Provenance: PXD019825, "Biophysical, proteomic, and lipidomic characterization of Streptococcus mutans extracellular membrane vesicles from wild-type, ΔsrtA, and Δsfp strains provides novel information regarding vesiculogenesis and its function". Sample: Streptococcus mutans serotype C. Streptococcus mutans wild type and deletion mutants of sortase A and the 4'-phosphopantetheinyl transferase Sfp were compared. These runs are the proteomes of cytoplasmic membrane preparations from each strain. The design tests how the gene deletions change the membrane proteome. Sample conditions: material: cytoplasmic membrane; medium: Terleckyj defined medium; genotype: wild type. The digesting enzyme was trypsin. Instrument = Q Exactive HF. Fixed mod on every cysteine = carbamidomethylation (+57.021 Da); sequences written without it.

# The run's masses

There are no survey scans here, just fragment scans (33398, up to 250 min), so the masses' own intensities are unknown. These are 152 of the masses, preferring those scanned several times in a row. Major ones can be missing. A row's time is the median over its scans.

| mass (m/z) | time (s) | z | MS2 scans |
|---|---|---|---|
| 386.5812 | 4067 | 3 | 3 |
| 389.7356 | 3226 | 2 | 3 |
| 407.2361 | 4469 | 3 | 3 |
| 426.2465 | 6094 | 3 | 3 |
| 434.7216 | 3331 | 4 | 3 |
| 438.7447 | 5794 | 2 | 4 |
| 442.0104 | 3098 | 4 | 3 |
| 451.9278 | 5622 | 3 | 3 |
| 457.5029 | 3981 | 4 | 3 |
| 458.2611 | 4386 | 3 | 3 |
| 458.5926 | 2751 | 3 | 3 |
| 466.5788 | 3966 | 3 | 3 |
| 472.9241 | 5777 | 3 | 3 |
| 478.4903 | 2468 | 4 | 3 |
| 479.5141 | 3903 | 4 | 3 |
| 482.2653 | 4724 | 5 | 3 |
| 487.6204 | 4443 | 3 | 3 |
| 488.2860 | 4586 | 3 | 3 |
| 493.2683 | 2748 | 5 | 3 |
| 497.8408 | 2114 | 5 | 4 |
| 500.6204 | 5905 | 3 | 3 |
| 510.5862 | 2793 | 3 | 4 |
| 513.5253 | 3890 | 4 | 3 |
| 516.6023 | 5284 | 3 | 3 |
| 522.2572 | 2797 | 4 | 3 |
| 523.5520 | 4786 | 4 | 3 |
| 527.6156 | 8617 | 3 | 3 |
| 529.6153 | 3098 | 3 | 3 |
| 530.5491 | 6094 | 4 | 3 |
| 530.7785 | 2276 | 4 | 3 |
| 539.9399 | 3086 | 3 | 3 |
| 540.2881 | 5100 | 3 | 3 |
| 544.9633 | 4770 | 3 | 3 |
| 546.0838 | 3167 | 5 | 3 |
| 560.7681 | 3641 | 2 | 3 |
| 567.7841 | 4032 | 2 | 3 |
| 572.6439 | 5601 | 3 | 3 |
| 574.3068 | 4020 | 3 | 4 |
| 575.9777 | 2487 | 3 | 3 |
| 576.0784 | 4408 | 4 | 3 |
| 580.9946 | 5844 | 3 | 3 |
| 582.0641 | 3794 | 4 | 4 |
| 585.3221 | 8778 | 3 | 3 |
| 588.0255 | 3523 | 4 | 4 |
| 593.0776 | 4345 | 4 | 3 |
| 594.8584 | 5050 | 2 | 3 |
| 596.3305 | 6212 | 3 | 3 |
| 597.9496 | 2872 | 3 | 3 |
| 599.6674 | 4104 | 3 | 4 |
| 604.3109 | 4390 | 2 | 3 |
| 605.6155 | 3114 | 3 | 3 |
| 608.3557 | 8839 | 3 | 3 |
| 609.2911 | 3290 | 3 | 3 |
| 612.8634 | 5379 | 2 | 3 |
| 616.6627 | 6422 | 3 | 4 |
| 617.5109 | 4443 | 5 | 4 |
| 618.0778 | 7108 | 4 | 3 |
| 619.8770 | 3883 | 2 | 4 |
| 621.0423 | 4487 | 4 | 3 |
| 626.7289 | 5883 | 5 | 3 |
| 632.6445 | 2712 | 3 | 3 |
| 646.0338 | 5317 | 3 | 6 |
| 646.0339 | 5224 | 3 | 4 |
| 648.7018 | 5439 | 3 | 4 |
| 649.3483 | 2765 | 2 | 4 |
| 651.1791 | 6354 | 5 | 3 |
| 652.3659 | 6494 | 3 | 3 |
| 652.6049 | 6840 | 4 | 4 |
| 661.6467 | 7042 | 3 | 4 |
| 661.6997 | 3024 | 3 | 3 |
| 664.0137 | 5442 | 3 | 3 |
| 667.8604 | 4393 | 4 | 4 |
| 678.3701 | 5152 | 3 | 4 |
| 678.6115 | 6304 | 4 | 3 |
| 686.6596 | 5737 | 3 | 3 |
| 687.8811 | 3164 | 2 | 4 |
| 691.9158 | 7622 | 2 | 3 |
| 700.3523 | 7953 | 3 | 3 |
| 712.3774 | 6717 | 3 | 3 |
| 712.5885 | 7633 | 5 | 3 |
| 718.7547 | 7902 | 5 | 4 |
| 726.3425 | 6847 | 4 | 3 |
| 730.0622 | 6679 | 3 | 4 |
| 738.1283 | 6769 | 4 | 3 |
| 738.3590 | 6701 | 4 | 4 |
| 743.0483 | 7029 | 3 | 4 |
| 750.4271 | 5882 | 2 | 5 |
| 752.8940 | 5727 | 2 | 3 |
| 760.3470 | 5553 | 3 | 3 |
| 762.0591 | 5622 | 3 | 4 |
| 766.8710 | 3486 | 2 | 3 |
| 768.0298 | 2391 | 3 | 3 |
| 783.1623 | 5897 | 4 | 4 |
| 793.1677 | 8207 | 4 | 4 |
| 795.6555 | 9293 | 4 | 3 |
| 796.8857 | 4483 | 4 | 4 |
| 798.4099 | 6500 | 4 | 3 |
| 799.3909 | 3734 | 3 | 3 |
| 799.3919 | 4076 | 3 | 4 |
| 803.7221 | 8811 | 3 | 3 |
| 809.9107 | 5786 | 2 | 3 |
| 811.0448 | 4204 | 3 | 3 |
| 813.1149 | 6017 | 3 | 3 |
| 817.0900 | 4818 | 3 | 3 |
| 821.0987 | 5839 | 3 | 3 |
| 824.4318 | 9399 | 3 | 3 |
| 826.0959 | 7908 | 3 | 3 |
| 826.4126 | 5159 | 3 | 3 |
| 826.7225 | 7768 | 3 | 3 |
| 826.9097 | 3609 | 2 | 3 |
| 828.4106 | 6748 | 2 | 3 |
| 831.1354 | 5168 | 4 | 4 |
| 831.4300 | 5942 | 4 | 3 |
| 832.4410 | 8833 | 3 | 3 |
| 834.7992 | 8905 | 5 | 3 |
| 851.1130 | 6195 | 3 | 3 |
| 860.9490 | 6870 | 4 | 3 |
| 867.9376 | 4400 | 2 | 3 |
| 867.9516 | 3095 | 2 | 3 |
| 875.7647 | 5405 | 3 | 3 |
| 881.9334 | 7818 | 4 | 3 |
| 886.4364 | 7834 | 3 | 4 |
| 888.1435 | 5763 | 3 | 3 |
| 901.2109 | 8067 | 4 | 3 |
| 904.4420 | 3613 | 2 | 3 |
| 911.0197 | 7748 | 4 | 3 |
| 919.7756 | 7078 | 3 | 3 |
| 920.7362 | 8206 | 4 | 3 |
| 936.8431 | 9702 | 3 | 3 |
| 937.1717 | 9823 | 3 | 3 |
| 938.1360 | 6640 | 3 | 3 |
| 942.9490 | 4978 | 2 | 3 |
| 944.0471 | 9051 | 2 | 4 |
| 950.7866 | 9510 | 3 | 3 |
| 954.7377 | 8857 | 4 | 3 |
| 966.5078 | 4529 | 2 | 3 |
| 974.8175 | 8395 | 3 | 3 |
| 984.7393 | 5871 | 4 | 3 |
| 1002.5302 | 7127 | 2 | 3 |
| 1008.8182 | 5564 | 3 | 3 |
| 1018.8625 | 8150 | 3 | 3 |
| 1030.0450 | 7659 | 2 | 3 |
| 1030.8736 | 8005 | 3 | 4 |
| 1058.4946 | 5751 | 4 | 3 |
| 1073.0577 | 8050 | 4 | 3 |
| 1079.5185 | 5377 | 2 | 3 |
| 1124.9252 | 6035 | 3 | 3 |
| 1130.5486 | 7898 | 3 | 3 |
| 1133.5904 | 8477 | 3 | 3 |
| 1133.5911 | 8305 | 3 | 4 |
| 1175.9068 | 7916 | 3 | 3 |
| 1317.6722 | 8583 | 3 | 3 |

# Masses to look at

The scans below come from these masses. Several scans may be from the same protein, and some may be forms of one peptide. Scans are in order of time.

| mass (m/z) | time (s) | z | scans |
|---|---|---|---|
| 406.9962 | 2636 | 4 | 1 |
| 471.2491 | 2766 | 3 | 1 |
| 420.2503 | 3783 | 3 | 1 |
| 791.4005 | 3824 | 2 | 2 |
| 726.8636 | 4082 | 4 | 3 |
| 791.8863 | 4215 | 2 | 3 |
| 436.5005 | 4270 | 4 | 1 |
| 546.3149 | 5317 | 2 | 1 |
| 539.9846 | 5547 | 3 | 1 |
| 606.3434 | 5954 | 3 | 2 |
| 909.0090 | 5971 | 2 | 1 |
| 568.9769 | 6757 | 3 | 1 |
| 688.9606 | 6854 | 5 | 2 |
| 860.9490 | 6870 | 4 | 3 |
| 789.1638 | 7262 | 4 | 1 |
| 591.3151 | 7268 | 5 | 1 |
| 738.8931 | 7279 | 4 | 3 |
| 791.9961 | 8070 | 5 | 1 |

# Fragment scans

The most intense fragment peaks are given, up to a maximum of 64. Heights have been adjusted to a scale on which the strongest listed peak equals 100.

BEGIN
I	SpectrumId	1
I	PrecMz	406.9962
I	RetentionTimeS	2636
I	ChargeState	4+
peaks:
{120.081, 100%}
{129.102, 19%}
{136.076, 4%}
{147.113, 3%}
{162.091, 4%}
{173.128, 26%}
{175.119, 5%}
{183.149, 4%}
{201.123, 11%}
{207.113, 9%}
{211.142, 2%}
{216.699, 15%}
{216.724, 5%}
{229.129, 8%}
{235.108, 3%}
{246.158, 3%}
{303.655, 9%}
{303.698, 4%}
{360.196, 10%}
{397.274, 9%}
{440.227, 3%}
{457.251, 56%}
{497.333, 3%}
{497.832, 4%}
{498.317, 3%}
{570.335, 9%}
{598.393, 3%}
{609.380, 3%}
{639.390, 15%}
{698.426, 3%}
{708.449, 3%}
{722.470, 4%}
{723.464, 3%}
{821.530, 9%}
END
Peptide candidates: {"FSLVNRKPILPNAR": "99%"}
Source protein: Ribosomal RNA small subunit methyltransferase H (rsmH, Q8DVM7)
What each peak is: 175.119 y1+; 246.158 y2+; 360.196 y3+; 457.251 y4+; 229.129 y4++; 570.335 y5+; 639.390 y11++; 235.108 b2+; 440.227 y4-NH3+; 207.113 a2+; 173.128 internal-SL-CO; 183.149 internal-PI-CO; 201.123 internal-SL; 211.142 internal-PI; 498.317 internal-VNRK; 120.081 immonium F

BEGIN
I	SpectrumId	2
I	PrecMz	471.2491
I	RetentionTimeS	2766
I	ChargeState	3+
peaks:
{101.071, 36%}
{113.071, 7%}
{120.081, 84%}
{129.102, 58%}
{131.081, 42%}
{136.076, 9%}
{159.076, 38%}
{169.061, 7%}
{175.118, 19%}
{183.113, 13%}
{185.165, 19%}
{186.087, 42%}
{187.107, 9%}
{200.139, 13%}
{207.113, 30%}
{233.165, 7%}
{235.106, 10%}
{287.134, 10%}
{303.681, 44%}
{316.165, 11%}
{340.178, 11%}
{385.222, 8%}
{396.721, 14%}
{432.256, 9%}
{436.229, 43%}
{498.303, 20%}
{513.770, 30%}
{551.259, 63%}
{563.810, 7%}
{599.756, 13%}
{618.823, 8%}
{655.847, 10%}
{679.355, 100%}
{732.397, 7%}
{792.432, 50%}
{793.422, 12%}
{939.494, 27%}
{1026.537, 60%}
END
Peptide candidates: {"TGQVSFIKDNFR": "99%"}
Source protein: Ribosomal RNA small subunit methyltransferase H (rsmH, Q8DVM7)
What each peak is: 175.118 y1+; 436.229 y3+; 551.259 y4+; 679.355 y5+; 340.178 y5++; 792.432 y6+; 396.721 y6++; 939.494 y7+; 1026.537 y8+; 513.770 y8++; 655.847 y11++; 159.076 b2+; 287.134 b3+; 618.823 y10-NH3++; 131.081 a2+; 186.087 internal-GQ; 187.107 internal-VS; 207.113 internal-SF-CO; 235.106 internal-SF; 101.071 immonium Q; 120.081 immonium F

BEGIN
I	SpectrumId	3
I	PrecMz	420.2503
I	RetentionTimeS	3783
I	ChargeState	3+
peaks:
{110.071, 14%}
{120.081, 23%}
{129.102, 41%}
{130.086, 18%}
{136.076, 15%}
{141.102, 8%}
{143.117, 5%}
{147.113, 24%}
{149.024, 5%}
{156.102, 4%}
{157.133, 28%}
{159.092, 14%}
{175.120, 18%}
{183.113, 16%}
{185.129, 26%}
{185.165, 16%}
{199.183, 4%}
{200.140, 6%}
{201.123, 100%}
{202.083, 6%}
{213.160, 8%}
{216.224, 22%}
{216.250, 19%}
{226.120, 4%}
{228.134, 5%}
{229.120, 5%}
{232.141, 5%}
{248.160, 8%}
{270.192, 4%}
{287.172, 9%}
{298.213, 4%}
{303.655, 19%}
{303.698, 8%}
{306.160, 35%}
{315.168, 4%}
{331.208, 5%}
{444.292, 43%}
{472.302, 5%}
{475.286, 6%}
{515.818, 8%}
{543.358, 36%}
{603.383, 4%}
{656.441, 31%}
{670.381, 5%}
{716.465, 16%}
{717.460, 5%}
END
Peptide candidates: {"DLSGGILKNITK": "99%"}
Source protein: PTS mannose/fructose/sorbose transporter family subunit IID (IGS65_009085, A0AAX1K2R3)
What each peak is: 147.113 y1+; 248.160 y2+; 475.286 y4+; 603.383 y5+; 716.465 y6+; 472.302 y9++; 515.818 y10++; 229.120 b2+; 129.102 y1-H2O+; 130.086 y1-NH3+; 201.123 a2+; 202.083 internal-SGG; 228.134 internal-GGI; 315.168 internal-LSGG

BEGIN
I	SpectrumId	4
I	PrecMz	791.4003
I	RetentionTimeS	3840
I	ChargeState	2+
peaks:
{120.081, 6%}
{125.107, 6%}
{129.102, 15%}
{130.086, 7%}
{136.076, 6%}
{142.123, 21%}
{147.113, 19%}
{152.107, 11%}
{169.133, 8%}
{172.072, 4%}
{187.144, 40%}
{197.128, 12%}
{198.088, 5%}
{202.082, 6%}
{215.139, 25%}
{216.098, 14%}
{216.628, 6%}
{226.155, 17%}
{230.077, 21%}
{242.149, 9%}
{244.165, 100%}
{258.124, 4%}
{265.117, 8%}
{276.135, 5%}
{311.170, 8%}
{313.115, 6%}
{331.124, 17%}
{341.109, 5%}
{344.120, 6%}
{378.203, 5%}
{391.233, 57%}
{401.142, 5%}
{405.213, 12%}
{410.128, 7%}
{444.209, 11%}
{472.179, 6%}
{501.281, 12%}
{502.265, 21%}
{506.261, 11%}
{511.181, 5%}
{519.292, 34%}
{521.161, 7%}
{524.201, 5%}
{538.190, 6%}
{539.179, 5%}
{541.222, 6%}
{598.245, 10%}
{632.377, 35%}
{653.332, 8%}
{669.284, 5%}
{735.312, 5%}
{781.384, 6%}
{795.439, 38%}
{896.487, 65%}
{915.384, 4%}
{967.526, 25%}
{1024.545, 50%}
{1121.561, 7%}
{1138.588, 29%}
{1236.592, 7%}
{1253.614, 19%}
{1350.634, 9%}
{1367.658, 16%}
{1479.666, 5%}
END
Peptide candidates: {"LTNDNGATYIQFPK": "99%"}
Source protein: PTS mannose/fructose/sorbose transporter family subunit IID (IGS65_009085, A0AAX1K2R3)
What each peak is: 147.113 y1+; 244.165 y2+; 391.233 y3+; 519.292 y4+; 632.377 y5+; 795.439 y6+; 896.487 y7+; 967.526 y8+; 1024.545 y9+; 1138.588 y10+; 1253.614 y11+; 1367.658 y12+; 215.139 b2+; 444.209 b4+; 129.102 y1-H2O+; 130.086 y1-NH3+; 226.155 y2-H2O+; 501.281 y4-H2O+; 502.265 y4-NH3+; 1121.561 y10-NH3+; 1236.592 y11-NH3+; 1350.634 y12-NH3+; 197.128 b2-H2O+; 311.170 b3-H2O+; 541.222 b5-NH3+; 598.245 b6-NH3+; 669.284 b7-NH3+; 187.144 a2+; 172.072 internal-NG; 198.088 internal-TN-H2O; 202.082 internal-ND-CO; 216.098 internal-TN; 230.077 internal-ND; 242.149 internal-IQ; 265.117 internal-TY; 276.135 internal-QF; 313.115 internal-TND-H2O; 331.124 internal-TND; 344.120 internal-NDN; 378.203 internal-TYI; 401.142 internal-NDNG; 405.213 internal-YIQ; 506.261 internal-TYIQ; 120.081 immonium F; 136.076 immonium Y

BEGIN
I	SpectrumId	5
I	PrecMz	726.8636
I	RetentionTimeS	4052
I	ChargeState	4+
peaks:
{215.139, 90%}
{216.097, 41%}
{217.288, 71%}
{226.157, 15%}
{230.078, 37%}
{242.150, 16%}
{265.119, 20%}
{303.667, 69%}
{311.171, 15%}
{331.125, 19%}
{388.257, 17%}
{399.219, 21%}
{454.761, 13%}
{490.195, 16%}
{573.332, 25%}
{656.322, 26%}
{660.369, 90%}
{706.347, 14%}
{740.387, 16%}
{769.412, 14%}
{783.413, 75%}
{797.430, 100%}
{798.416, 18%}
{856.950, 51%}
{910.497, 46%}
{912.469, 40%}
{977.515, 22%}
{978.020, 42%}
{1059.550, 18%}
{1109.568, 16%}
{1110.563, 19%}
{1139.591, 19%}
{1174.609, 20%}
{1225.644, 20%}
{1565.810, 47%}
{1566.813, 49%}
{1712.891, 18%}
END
Peptide candidates: {"LTNDN(deam)GATYIQFPKDSEVIHSGQLQK": "70%", "LTNDNGATYIQ(deam)FPKDSEVIHSGQLQK": "10%"}
Positional isomers that this scan does not fully resolve.
Source protein: PTS mannose/fructose/sorbose transporter family subunit IID (IGS65_009085, A0AAX1K2R3), if the peptide is right
What each peak is (first sequence): 388.257 y3+; 573.332 y5+; 660.369 y6+; 797.430 y7+; 399.219 y7++; 910.497 y8+; 1225.644 y11+; 1565.810 y14+; 783.413 y14++; 1712.891 y15+; 856.950 y15++; 977.515 y17++; 1109.568 y19++; 215.139 b2+; 912.469 y16-NH3++; 311.171 b3-H2O+; 216.097 internal-TN; 230.078 internal-ND; 242.150 internal-IQ; 265.119 internal-TY; 331.125 internal-TND; 656.322 internal-PKDSEV; 978.020 y17++ 13C; 1566.813 y14+ 13C

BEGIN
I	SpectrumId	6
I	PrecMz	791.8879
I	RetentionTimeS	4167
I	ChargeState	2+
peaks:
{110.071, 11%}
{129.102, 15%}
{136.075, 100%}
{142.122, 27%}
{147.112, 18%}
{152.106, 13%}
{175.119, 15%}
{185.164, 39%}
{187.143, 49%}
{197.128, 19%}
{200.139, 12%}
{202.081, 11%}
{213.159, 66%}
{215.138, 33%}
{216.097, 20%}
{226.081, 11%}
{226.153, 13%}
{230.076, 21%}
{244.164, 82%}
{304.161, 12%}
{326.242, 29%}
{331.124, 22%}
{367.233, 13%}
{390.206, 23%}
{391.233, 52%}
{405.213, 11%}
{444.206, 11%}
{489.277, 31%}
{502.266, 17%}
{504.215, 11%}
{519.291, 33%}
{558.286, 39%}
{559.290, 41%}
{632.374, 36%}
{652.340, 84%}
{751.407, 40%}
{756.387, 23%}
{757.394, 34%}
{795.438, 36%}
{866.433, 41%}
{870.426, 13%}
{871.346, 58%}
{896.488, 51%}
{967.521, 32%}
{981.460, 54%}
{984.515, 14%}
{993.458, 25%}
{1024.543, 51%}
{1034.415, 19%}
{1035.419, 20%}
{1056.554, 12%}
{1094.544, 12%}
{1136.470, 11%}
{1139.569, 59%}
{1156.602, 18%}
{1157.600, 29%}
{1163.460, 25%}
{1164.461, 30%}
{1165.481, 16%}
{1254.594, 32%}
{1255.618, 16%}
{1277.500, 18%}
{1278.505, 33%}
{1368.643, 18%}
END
Relative to scan 4, the neutral mass is about 0.98 Da heavier. Shared peaks include scan 4's y2+, y3+, y4+, y5+, y6+, y7+, y8+ and y9+. Moved by the same mass: scan 4's y10+ to 1139.569, y11+ to 1254.594, y12+ to 1368.643.
Peptide candidates: {"LTNDN(deam)GATYIQFPK": "99%"}
Source protein: PTS mannose/fructose/sorbose transporter family subunit IID (IGS65_009085, A0AAX1K2R3)
What each peak is: 147.112 y1+; 244.164 y2+; 391.233 y3+; 519.291 y4+; 632.374 y5+; 795.438 y6+; 896.488 y7+; 967.521 y8+; 1024.543 y9+; 1139.569 y10+; 1254.594 y11+; 1368.643 y12+; 215.138 b2+; 444.206 b4+; 129.102 y1-H2O+; 226.153 y2-H2O+; 502.266 y4-NH3+; 197.128 b2-H2O+; 187.143 a2+; 331.124 internal-TND; 405.213 internal-YIQ; 136.075 immonium Y

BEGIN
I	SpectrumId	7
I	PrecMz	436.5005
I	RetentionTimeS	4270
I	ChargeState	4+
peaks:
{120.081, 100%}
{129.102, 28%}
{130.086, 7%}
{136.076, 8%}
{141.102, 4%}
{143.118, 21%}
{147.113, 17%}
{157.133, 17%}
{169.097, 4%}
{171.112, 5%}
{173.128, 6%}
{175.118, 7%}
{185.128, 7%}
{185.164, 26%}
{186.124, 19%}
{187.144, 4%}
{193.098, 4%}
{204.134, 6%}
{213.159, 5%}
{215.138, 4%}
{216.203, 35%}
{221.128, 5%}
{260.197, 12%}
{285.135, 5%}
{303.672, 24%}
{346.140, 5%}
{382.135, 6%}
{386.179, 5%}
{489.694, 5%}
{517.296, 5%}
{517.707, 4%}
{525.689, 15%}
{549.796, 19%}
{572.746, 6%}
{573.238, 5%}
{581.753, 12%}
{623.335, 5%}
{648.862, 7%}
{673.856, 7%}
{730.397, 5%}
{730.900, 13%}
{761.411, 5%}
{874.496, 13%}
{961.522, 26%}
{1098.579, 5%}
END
Peptide candidates: {"IAVITFHSLEDRLTK": "99%"}
Source protein: Ribosomal RNA small subunit methyltransferase H (rsmH, Q8DVM7)
What each peak is: 147.113 y1+; 761.411 y6+; 874.496 y7+; 961.522 y8+; 1098.579 y9+; 549.796 y9++; 623.335 y10++; 673.856 y11++; 730.397 y12++; 185.128 b2+; 129.102 y1-H2O+; 130.086 y1-NH3+; 157.133 a2+; 143.118 internal-AV-CO; 171.112 internal-AV; 185.164 internal-VI-CO; 187.144 internal-IT-CO; 213.159 internal-VI; 215.138 internal-IT; 285.135 internal-FH; 386.179 internal-TFH; 120.081 immonium F

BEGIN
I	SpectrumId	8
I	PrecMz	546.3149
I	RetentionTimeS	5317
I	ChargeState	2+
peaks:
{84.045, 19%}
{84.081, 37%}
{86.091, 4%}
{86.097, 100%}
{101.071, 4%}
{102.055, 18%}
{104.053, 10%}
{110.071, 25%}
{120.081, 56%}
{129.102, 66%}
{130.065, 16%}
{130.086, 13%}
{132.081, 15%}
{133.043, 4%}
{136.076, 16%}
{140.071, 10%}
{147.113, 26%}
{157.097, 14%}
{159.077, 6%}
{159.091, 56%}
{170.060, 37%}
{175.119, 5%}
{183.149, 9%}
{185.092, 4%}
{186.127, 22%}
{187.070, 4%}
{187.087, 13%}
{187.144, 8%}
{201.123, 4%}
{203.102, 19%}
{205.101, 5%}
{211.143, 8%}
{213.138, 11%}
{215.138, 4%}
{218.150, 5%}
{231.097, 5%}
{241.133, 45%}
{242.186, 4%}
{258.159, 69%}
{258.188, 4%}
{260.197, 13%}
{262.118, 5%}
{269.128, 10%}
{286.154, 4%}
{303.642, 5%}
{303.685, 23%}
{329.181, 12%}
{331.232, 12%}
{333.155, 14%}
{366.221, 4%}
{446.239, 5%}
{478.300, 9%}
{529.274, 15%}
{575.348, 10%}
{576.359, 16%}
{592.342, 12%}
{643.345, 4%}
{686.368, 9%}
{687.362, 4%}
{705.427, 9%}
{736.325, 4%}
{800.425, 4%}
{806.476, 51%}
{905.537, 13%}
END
Peptide candidates: {"WVTINFALK": "99%"}
Source protein: PTS mannose/fructose/sorbose transporter family subunit IID (IGS65_009085, A0AAX1K2R3)
What each peak is: 147.113 y1+; 260.197 y2+; 331.232 y3+; 478.300 y4+; 592.342 y5+; 705.427 y6+; 806.476 y7+; 905.537 y8+; 286.154 b2+; 129.102 y1-H2O+; 130.086 y1-NH3+; 242.186 y2-H2O+; 258.159 a2+; 187.144 internal-TI-CO; 201.123 internal-VT; 215.138 internal-TI; 262.118 internal-NF; 329.181 internal-TIN; 333.155 internal-NFA; 446.239 internal-INFA; 84.081 immonium K-NH3; 86.097 immonium L/I; 120.081 immonium F; 159.091 immonium W

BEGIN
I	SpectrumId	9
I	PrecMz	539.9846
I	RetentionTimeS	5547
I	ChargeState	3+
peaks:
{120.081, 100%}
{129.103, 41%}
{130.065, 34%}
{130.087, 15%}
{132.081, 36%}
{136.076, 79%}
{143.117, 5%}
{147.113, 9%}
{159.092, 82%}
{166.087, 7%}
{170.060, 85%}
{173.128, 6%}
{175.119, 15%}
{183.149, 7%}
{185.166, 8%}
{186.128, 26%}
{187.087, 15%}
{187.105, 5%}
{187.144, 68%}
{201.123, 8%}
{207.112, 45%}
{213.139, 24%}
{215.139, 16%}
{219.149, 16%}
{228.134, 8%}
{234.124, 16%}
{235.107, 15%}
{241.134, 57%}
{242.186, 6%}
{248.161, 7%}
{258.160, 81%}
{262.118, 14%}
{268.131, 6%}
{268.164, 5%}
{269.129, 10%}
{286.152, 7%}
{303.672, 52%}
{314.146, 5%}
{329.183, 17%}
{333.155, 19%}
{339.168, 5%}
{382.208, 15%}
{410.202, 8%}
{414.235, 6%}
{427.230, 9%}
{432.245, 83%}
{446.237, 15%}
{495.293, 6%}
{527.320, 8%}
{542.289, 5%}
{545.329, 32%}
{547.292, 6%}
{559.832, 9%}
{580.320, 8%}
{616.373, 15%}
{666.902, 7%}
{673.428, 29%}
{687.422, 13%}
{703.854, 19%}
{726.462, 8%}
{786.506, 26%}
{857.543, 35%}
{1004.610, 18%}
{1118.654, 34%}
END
Relative to scan 8, this peptide measures about 526.32 Da heavier. Recurring here: scan 8's b2+ and y1+. Moved by the same mass: scan 8's y2+ to 786.506 (y7+ here), y3+ to 857.543 (y8+ here), y4+ to 1004.610 (y9+ here), y5+ to 1118.654 (y10+ here).
Peptide candidates: {"WVTINFALKLPSTK": "99%"}
Source protein: PTS mannose/fructose/sorbose transporter family subunit IID (IGS65_009085, A0AAX1K2R3)
What each peak is: 147.113 y1+; 248.161 y2+; 432.245 y4+; 545.329 y5+; 673.428 y6+; 786.506 y7+; 857.543 y8+; 1004.610 y9+; 1118.654 y10+; 559.832 y10++; 616.373 y11++; 666.902 y12++; 286.152 b2+; 129.103 y1-H2O+; 130.087 y1-NH3+; 414.235 y4-H2O+; 527.320 y5-H2O+; 258.160 a2+; 173.128 internal-VT-CO; 187.144 internal-TI-CO; 201.123 internal-VT; 215.139 internal-TI; 228.134 internal-IN; 234.124 internal-NF-CO; 242.186 internal-LK; 262.118 internal-NF; 329.183 internal-TIN; 333.155 internal-NFA; 446.237 internal-INFA; 120.081 immonium F; 159.092 immonium W

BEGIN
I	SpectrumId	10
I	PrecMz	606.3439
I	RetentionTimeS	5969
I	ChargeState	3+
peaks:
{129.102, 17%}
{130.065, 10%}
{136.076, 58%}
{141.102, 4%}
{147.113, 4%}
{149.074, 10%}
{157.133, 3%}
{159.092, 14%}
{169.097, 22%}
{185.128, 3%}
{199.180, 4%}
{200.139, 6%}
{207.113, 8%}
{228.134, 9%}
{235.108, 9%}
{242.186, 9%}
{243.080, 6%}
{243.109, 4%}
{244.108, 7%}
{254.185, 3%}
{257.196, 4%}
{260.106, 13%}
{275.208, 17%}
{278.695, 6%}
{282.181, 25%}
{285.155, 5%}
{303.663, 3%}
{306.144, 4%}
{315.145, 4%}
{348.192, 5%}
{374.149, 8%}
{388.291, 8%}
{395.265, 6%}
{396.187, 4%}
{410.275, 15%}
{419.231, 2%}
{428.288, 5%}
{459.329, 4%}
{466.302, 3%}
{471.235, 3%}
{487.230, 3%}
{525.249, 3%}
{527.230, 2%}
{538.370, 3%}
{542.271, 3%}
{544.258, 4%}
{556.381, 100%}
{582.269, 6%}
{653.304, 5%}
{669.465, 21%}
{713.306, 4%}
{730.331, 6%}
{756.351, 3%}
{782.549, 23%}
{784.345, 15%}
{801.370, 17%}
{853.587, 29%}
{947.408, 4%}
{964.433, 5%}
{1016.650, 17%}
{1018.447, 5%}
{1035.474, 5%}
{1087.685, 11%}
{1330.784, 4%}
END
Peptide candidates: {"MQNLGWAYALIPAIKK": "99%"}
Source protein: PTS mannose/fructose/sorbose transporter family subunit IID (IGS65_009085, A0AAX1K2R3)
What each peak is: 147.113 y1+; 275.208 y2+; 388.291 y3+; 459.329 y4+; 556.381 y5+; 278.695 y5++; 669.465 y6+; 782.549 y7+; 853.587 y8+; 1016.650 y9+; 1087.685 y10+; 1330.784 y12+; 260.106 b2+; 374.149 b3+; 487.230 b4+; 544.258 b5+; 730.331 b6+; 801.370 b7+; 964.433 b8+; 1035.474 b9+; 129.102 y1-H2O+; 257.196 y2-H2O+; 243.080 b2-NH3+; 527.230 b5-NH3+; 713.306 b6-NH3+; 784.345 b7-NH3+; 947.408 b8-NH3+; 1018.447 b9-NH3+; 141.102 internal-PA-CO; 157.133 internal-AL-CO; 169.097 internal-PA; 185.128 internal-AL; 200.139 internal-NL-CO; 207.113 internal-AY-CO; 228.134 internal-NL; 235.108 internal-AY; 242.186 internal-IK; 243.109 internal-QN; 244.108 internal-GW; 282.181 internal-IPA; 285.155 internal-NLG; 306.144 internal-AYA; 315.145 internal-GWA; 348.192 internal-YAL; 395.265 internal-ALIP; 410.275 internal-PAIK; 419.231 internal-AYAL; 471.235 internal-NLGW; 136.076 immonium Y; 159.092 immonium W

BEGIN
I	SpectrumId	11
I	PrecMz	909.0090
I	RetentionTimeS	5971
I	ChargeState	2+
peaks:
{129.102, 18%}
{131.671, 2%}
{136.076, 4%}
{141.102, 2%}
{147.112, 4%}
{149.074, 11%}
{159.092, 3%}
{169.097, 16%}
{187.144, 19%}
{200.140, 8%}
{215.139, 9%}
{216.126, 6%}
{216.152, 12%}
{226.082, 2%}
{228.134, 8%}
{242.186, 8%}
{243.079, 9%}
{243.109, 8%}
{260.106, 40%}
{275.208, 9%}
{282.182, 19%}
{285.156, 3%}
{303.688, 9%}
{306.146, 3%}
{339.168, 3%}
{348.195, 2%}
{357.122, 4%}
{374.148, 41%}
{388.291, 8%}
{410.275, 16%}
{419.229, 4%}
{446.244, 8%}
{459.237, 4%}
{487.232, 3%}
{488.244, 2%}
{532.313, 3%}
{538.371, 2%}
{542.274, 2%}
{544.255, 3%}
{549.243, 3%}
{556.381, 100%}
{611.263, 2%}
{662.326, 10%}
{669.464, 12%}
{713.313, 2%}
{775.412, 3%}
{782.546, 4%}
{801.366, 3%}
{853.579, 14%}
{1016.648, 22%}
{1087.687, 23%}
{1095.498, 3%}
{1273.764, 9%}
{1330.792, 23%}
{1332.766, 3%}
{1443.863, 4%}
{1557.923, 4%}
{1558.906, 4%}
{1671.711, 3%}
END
The same neutral mass as scan 10, in a different charge state and at about the same time. The peaks in common include scan 10's y3+, y5+, y6+, y7+, y8+, y9+, y10+ and y12+.
Peptide candidates: {"MQNLGWAYALIPAIKK": "99%"}
Source protein: PTS mannose/fructose/sorbose transporter family subunit IID (IGS65_009085, A0AAX1K2R3)
What each peak is: 147.112 y1+; 275.208 y2+; 388.291 y3+; 556.381 y5+; 669.464 y6+; 782.546 y7+; 853.579 y8+; 1016.648 y9+; 1087.687 y10+; 1273.764 y11+; 1330.792 y12+; 1443.863 y13+; 1557.923 y14+; 260.106 b2+; 374.148 b3+; 487.232 b4+; 544.255 b5+; 801.366 b7+; 129.102 y1-H2O+; 243.079 b2-NH3+; 357.122 b3-NH3+; 713.313 b6-NH3+; 459.237 a4+; 141.102 internal-PA-CO; 169.097 internal-PA; 200.140 internal-NL-CO; 228.134 internal-NL; 242.186 internal-IK; 243.109 internal-QN; 282.182 internal-IPA; 285.156 internal-NLG; 306.146 internal-AYA; 410.275 internal-PAIK; 419.229 internal-AYAL; 136.076 immonium Y; 159.092 immonium W

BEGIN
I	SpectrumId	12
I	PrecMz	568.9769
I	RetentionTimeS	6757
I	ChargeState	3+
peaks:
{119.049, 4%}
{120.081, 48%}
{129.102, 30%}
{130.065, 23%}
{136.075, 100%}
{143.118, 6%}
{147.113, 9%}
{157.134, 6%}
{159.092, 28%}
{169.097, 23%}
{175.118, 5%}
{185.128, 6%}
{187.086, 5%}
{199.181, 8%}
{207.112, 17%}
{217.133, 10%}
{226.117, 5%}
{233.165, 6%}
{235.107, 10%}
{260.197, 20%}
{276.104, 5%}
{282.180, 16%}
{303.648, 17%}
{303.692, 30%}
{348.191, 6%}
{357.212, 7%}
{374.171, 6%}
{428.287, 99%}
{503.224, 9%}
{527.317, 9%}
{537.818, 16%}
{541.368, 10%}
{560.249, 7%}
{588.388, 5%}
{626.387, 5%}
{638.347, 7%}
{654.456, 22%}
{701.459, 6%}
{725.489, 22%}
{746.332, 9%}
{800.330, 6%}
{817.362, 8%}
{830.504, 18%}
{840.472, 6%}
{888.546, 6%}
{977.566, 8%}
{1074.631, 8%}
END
Peptide candidates: {"M(ox)QNLGWAYALIPAIK": "99%"}
Source protein: PTS mannose/fructose/sorbose transporter family subunit IID (IGS65_009085, A0AAX1K2R3)
What each peak is: 147.113 y1+; 260.197 y2+; 428.287 y4+; 541.368 y5+; 654.456 y6+; 725.489 y7+; 888.546 y8+; 276.104 b2+; 503.224 b4+; 560.249 b5+; 746.332 b6+; 817.362 b7+; 129.102 y1-H2O+; 800.330 b7-NH3+; 157.134 internal-AL-CO; 169.097 internal-PA; 185.128 internal-AL; 207.112 internal-AY-CO; 235.107 internal-AY; 282.180 internal-IPA; 348.191 internal-YAL; 136.075 immonium Y; 159.092 immonium W

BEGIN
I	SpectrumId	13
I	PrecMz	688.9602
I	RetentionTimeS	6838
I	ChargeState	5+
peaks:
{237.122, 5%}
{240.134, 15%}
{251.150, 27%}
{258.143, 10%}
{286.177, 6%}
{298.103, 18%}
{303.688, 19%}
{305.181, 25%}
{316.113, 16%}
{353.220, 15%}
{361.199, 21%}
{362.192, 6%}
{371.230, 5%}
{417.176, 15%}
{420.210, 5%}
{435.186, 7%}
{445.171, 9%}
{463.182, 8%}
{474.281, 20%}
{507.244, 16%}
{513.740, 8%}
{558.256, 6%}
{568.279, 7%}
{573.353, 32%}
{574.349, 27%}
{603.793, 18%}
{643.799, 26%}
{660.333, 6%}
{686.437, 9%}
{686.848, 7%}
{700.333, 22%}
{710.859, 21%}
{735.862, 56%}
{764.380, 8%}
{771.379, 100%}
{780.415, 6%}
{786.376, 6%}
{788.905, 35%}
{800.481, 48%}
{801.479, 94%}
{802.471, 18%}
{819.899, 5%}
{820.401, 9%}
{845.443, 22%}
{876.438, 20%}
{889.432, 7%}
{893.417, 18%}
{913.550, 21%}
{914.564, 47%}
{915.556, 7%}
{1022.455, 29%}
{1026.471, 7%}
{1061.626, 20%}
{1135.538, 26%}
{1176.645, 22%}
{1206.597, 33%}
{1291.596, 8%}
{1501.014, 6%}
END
Peptide candidates: {"HLEFFNTHPYIAAPILGVTLALEEEKSN(deam)GTK": "98%"}
Source protein: PTS mannose/fructose/sorbose transporter family subunit IID (IGS65_009085, A0AAX1K2R3)
What each peak is: 305.181 y3+; 420.210 y4+; 507.244 y5+; 764.380 y7+; 893.417 y8+; 1022.455 y9+; 1135.538 y10+; 568.279 y10++; 1206.597 y11+; 603.793 y11++; 660.333 y12++; 710.859 y13++; 788.905 y15++; 845.443 y16++; 251.150 b2+; 889.432 b7+; 1026.471 b8+; 513.740 b8++; 643.799 b10++; 700.333 b11++; 735.862 b12++; 771.379 b13++; 819.899 b14++; 876.438 b15++; 240.134 internal-AAP; 258.143 internal-EK; 286.177 internal-TLA; 353.220 internal-IAAP; 371.230 internal-LGVT; 820.401 b14++ 13C

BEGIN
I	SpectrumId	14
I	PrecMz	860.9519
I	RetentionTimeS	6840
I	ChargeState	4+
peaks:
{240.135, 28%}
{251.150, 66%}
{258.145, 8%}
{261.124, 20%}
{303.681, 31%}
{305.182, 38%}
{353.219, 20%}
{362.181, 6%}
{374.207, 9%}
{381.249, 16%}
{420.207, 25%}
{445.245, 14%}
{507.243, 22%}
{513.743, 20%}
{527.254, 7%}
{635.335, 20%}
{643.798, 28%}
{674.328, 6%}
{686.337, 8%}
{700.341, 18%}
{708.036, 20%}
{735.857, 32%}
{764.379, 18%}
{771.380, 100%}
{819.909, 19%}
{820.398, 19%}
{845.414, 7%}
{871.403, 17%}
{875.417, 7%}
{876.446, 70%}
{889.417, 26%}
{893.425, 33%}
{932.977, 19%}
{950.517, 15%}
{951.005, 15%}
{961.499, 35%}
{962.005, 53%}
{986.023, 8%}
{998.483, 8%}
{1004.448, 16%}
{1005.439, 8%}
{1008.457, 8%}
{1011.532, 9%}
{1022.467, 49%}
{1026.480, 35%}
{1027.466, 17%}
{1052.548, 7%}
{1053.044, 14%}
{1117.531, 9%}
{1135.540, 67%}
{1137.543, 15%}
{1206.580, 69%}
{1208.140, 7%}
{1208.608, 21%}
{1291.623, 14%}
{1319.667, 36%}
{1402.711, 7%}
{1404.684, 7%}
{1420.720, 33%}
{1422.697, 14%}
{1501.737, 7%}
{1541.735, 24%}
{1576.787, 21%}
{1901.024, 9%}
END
The same neutral mass as scan 13, at another charge and at about the same time. Shared peaks include that scan's y3+, y4+, y5+, y7+, y8+, y9+, y10+ and y11+.
Peptide candidates: {"HLEFFNTHPYIAAPILGVTLALEEEKSN(deam)GTK": "98%"}
Source protein: PTS mannose/fructose/sorbose transporter family subunit IID (IGS65_009085, A0AAX1K2R3)
What each peak is: 305.182 y3+; 420.207 y4+; 507.243 y5+; 635.335 y6+; 764.379 y7+; 893.425 y8+; 1022.467 y9+; 1135.540 y10+; 1206.580 y11+; 1319.667 y12+; 1420.720 y13+; 1576.787 y15+; 950.517 y18++; 986.023 y19++; 1208.140 y23++; 251.150 b2+; 527.254 b4+; 674.328 b5+; 889.417 b7+; 1026.480 b8+; 513.743 b8++; 643.798 b10++; 700.341 b11++; 735.857 b12++; 1541.735 b13+; 771.380 b13++; 819.909 b14++; 876.446 b15++; 932.977 b16++; 961.499 b17++; 708.036 b19+++; 875.417 y8-H2O+; 1004.448 y9-H2O+; 1005.439 y9-NH3+; 1117.531 y10-H2O+; 1402.711 y13-H2O+; 362.181 b3-H2O+; 871.403 b7-H2O+; 1008.457 b8-H2O+; 1052.548 b19-H2O++; 1053.044 b19-NH3++; 998.483 a8+; 240.135 internal-AAP; 258.145 internal-EK; 261.124 internal-PY; 353.219 internal-IAAP; 374.207 internal-PYI; 381.249 internal-PILG; 445.245 internal-PYIA; 962.005 b17++ 13C

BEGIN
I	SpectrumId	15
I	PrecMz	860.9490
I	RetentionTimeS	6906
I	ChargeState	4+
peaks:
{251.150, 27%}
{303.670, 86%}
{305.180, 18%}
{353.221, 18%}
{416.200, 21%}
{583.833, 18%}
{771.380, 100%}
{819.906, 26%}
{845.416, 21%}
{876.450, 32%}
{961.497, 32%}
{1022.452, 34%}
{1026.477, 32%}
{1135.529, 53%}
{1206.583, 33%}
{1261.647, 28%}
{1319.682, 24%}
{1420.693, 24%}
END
Same neutral mass as scan 13, in a different charge state. Shared peaks include scan 13's b8+, b13++, b14++, b15++, y3+, y9+, y10+ and y11+.
Peptide candidates: {"HLEFFNTHPYIAAPILGVTLALEEEKSN(deam)GTK": "80%"}
Source protein: PTS mannose/fructose/sorbose transporter family subunit IID (IGS65_009085, A0AAX1K2R3), if the peptide is right
What each peak is: 305.180 y3+; 1022.452 y9+; 1135.529 y10+; 1206.583 y11+; 1319.682 y12+; 1420.693 y13+; 251.150 b2+; 1026.477 b8+; 771.380 b13++; 819.906 b14++; 876.450 b15++; 961.497 b17++

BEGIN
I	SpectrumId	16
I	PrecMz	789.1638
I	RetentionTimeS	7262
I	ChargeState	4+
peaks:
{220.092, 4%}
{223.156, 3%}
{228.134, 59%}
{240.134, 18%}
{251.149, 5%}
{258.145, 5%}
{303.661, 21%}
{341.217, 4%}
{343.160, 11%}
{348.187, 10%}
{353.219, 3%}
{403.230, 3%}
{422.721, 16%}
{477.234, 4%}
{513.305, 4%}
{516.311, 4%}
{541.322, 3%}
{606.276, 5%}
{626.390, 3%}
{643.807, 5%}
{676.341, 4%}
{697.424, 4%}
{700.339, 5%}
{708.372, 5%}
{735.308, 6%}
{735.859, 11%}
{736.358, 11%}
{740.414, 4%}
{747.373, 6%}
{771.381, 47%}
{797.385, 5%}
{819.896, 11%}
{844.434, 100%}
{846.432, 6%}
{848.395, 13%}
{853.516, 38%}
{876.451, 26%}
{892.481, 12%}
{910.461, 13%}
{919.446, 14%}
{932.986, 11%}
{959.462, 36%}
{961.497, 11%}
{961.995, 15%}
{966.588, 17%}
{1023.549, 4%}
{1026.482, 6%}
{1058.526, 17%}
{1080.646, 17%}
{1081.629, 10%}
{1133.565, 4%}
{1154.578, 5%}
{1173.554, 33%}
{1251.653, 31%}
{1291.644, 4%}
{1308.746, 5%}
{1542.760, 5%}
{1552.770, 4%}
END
Relative to scan 13, the neutral mass is about 287.14 Da lighter. Shared peaks include that scan's b2+, b8+, b10++, b11++, b12++, b13++, b14++ and b15++. Shifted by that mass: that scan's y7+ to 477.234 (y4+ here), y8+ to 606.276 (y5+ here), y9+ to 735.308 (y6+ here), y10+ to 848.395 (y7+ here), y11+ to 919.446 (y8+ here).
Peptide candidates: {"HLEFFNTHPYIAAPILGVTLALEEEKSN": "99%"}
Source protein: PTS mannose/fructose/sorbose transporter family subunit IID (IGS65_009085, A0AAX1K2R3)
What each peak is: 220.092 y2+; 348.187 y3+; 477.234 y4+; 606.276 y5+; 735.308 y6+; 848.395 y7+; 919.446 y8+; 1133.565 y10+; 251.149 b2+; 1026.482 b8+; 643.807 b10++; 700.339 b11++; 735.859 b12++; 771.381 b13++; 819.896 b14++; 876.451 b15++; 932.986 b16++; 961.497 b17++; 223.156 a2+; 240.134 internal-AAP; 258.145 internal-GVT; 353.219 internal-IAAP; 736.358 b12++ 13C; 961.995 b17++ 13C

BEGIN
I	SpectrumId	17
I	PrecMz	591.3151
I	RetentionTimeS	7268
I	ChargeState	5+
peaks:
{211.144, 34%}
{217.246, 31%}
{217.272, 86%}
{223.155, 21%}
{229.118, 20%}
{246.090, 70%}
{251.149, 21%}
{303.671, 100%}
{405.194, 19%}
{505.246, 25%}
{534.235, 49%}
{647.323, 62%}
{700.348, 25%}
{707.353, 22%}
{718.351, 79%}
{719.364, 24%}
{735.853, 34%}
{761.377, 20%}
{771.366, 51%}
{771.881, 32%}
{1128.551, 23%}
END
Against scan 16, this peptide measures about 201.09 Da lighter. Shared peaks include scan 16's b2+, b11++, b12++ and b13++. Shifted by that mass: scan 16's y5+ to 405.194 (y3+ here), y7+ to 647.323 (y5+ here), y8+ to 718.351 (y6+ here).
Peptide candidates: {"HLEFFNTHPYIAAPILGVTLALEEEK": "90%"}
Source protein: PTS mannose/fructose/sorbose transporter family subunit IID (IGS65_009085, A0AAX1K2R3)
What each peak is: 405.194 y3+; 534.235 y4+; 647.323 y5+; 718.351 y6+; 251.149 b2+; 700.348 b11++; 735.853 b12++; 771.366 b13++; 223.155 a2+; 211.144 internal-PI

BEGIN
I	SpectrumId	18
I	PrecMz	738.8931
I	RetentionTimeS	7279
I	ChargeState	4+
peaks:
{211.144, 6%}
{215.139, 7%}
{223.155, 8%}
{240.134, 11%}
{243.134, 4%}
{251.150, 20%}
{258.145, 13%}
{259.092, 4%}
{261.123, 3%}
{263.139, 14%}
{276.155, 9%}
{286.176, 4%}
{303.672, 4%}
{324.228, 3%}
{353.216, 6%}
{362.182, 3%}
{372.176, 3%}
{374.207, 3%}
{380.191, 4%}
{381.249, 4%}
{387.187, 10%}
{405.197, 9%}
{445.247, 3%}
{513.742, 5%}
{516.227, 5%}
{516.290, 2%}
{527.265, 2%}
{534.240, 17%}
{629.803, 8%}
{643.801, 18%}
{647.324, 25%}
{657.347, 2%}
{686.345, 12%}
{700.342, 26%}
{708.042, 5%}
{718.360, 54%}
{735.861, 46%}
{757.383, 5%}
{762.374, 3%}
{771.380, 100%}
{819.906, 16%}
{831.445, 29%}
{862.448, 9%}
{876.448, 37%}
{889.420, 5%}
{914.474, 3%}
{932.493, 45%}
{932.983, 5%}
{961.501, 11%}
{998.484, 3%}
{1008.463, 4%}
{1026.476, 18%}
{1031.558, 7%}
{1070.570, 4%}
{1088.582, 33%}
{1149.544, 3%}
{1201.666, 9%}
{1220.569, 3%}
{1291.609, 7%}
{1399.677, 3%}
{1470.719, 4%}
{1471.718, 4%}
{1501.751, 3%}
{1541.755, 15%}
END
The same neutral mass as scan 17, at another charge and at about the same time. Recurring here: scan 17's b2+, b11++, b12++, b13++, y3+, y4+, y5+ and y6+.
Peptide candidates: {"HLEFFNTHPYIAAPILGVTLALEEEK": "99%"}
Source protein: PTS mannose/fructose/sorbose transporter family subunit IID (IGS65_009085, A0AAX1K2R3)
What each peak is: 276.155 y2+; 405.197 y3+; 534.240 y4+; 647.324 y5+; 718.360 y6+; 831.445 y7+; 932.493 y8+; 1031.558 y9+; 1088.582 y10+; 1201.666 y11+; 251.150 b2+; 380.191 b3+; 527.265 b4+; 889.420 b7+; 1026.476 b8+; 513.742 b8++; 643.801 b10++; 1399.677 b11+; 700.342 b11++; 1470.719 b12+; 735.861 b12++; 1541.755 b13+; 771.380 b13++; 819.906 b14++; 876.448 b15++; 932.983 b16++; 961.501 b17++; 708.042 b19+++; 258.145 y2-H2O+; 387.187 y3-H2O+; 516.227 y4-H2O+; 914.474 y8-H2O+; 1070.570 y10-H2O+; 362.182 b3-H2O+; 1008.463 b8-H2O+; 762.374 b13-H2O++; 223.155 a2+; 998.484 a8+; 211.144 internal-PI; 215.139 internal-TL; 240.134 internal-AAP; 243.134 internal-LE; 259.092 internal-EE; 261.123 internal-PY; 286.176 internal-TLA; 324.228 internal-PIL; 353.216 internal-IAAP; 372.176 internal-LEE; 374.207 internal-PYI; 381.249 internal-PILG; 445.247 internal-PYIA; 1471.718 b12+ 13C

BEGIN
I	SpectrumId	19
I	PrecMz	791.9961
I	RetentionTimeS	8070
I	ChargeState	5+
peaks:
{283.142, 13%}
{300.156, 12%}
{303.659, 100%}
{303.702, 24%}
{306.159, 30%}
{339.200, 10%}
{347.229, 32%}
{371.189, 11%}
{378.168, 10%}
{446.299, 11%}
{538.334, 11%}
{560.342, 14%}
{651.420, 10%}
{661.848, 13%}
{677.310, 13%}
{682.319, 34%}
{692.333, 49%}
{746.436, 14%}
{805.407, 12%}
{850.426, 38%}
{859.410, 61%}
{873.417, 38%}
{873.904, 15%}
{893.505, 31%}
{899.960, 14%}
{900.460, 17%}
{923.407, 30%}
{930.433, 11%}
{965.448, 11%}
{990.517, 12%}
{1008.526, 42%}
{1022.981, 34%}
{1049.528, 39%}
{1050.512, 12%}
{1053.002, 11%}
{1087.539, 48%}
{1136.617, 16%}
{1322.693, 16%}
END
Peptide candidates: unassigned

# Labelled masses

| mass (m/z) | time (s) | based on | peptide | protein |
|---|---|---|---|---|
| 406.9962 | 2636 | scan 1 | FSLVNRKPILPNAR | rsmH |
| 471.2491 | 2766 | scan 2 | TGQVSFIKDNFR | rsmH |
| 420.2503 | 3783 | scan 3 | DLSGGILKNITK | PTS mannose/fructose/sorbose transporter family subunit IID (A0AAX1K2R3) |
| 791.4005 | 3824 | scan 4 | LTNDNGATYIQFPK | PTS mannose/fructose/sorbose transporter family subunit IID (A0AAX1K2R3) |
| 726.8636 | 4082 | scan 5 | LTNDN(deam)GATYIQFPKDSEVIHSGQLQK (uncertain) | PTS mannose/fructose/sorbose transporter family subunit IID (A0AAX1K2R3), if the peptide is right |
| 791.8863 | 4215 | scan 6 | LTNDN(deam)GATYIQFPK | PTS mannose/fructose/sorbose transporter family subunit IID (A0AAX1K2R3) |
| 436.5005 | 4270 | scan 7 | IAVITFHSLEDRLTK | rsmH |
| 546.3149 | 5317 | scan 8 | WVTINFALK | PTS mannose/fructose/sorbose transporter family subunit IID (A0AAX1K2R3) |
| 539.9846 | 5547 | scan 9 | WVTINFALKLPSTK | PTS mannose/fructose/sorbose transporter family subunit IID (A0AAX1K2R3) |
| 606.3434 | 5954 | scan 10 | MQNLGWAYALIPAIKK | PTS mannose/fructose/sorbose transporter family subunit IID (A0AAX1K2R3) |
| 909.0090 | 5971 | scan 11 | MQNLGWAYALIPAIKK | PTS mannose/fructose/sorbose transporter family subunit IID (A0AAX1K2R3) |
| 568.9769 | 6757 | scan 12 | M(ox)QNLGWAYALIPAIK | PTS mannose/fructose/sorbose transporter family subunit IID (A0AAX1K2R3) |
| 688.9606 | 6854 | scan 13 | HLEFFNTHPYIAAPILGVTLALEEEKSN(deam)GTK | PTS mannose/fructose/sorbose transporter family subunit IID (A0AAX1K2R3) |
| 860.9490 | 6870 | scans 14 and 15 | HLEFFNTHPYIAAPILGVTLALEEEKSN(deam)GTK | PTS mannose/fructose/sorbose transporter family subunit IID (A0AAX1K2R3) |
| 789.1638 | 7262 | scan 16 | HLEFFNTHPYIAAPILGVTLALEEEKSN | PTS mannose/fructose/sorbose transporter family subunit IID (A0AAX1K2R3) |
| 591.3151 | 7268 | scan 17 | HLEFFNTHPYIAAPILGVTLALEEEK | PTS mannose/fructose/sorbose transporter family subunit IID (A0AAX1K2R3) |
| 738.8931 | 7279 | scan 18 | HLEFFNTHPYIAAPILGVTLALEEEK | PTS mannose/fructose/sorbose transporter family subunit IID (A0AAX1K2R3) |
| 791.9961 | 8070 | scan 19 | unknown | - |

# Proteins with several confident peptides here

- Scans 1, 2 and 7: 3 peptides of Ribosomal RNA small subunit methyltransferase H (rsmH, Q8DVM7). These scans cover residues 74-85, 242-256 and 282-295 of its 316 residues.
- Scans 3, 4, 6, 8, 9, 10, 11, 12, 13, 14, 16, 17 and 18: 9 peptides of PTS mannose/fructose/sorbose transporter family subunit IID (IGS65_009085, A0AAX1K2R3). These scans cover residues 31-46, 61-91, 172-183 and 200-227 of its 308 residues. Scans 5 and 15 may belong here too.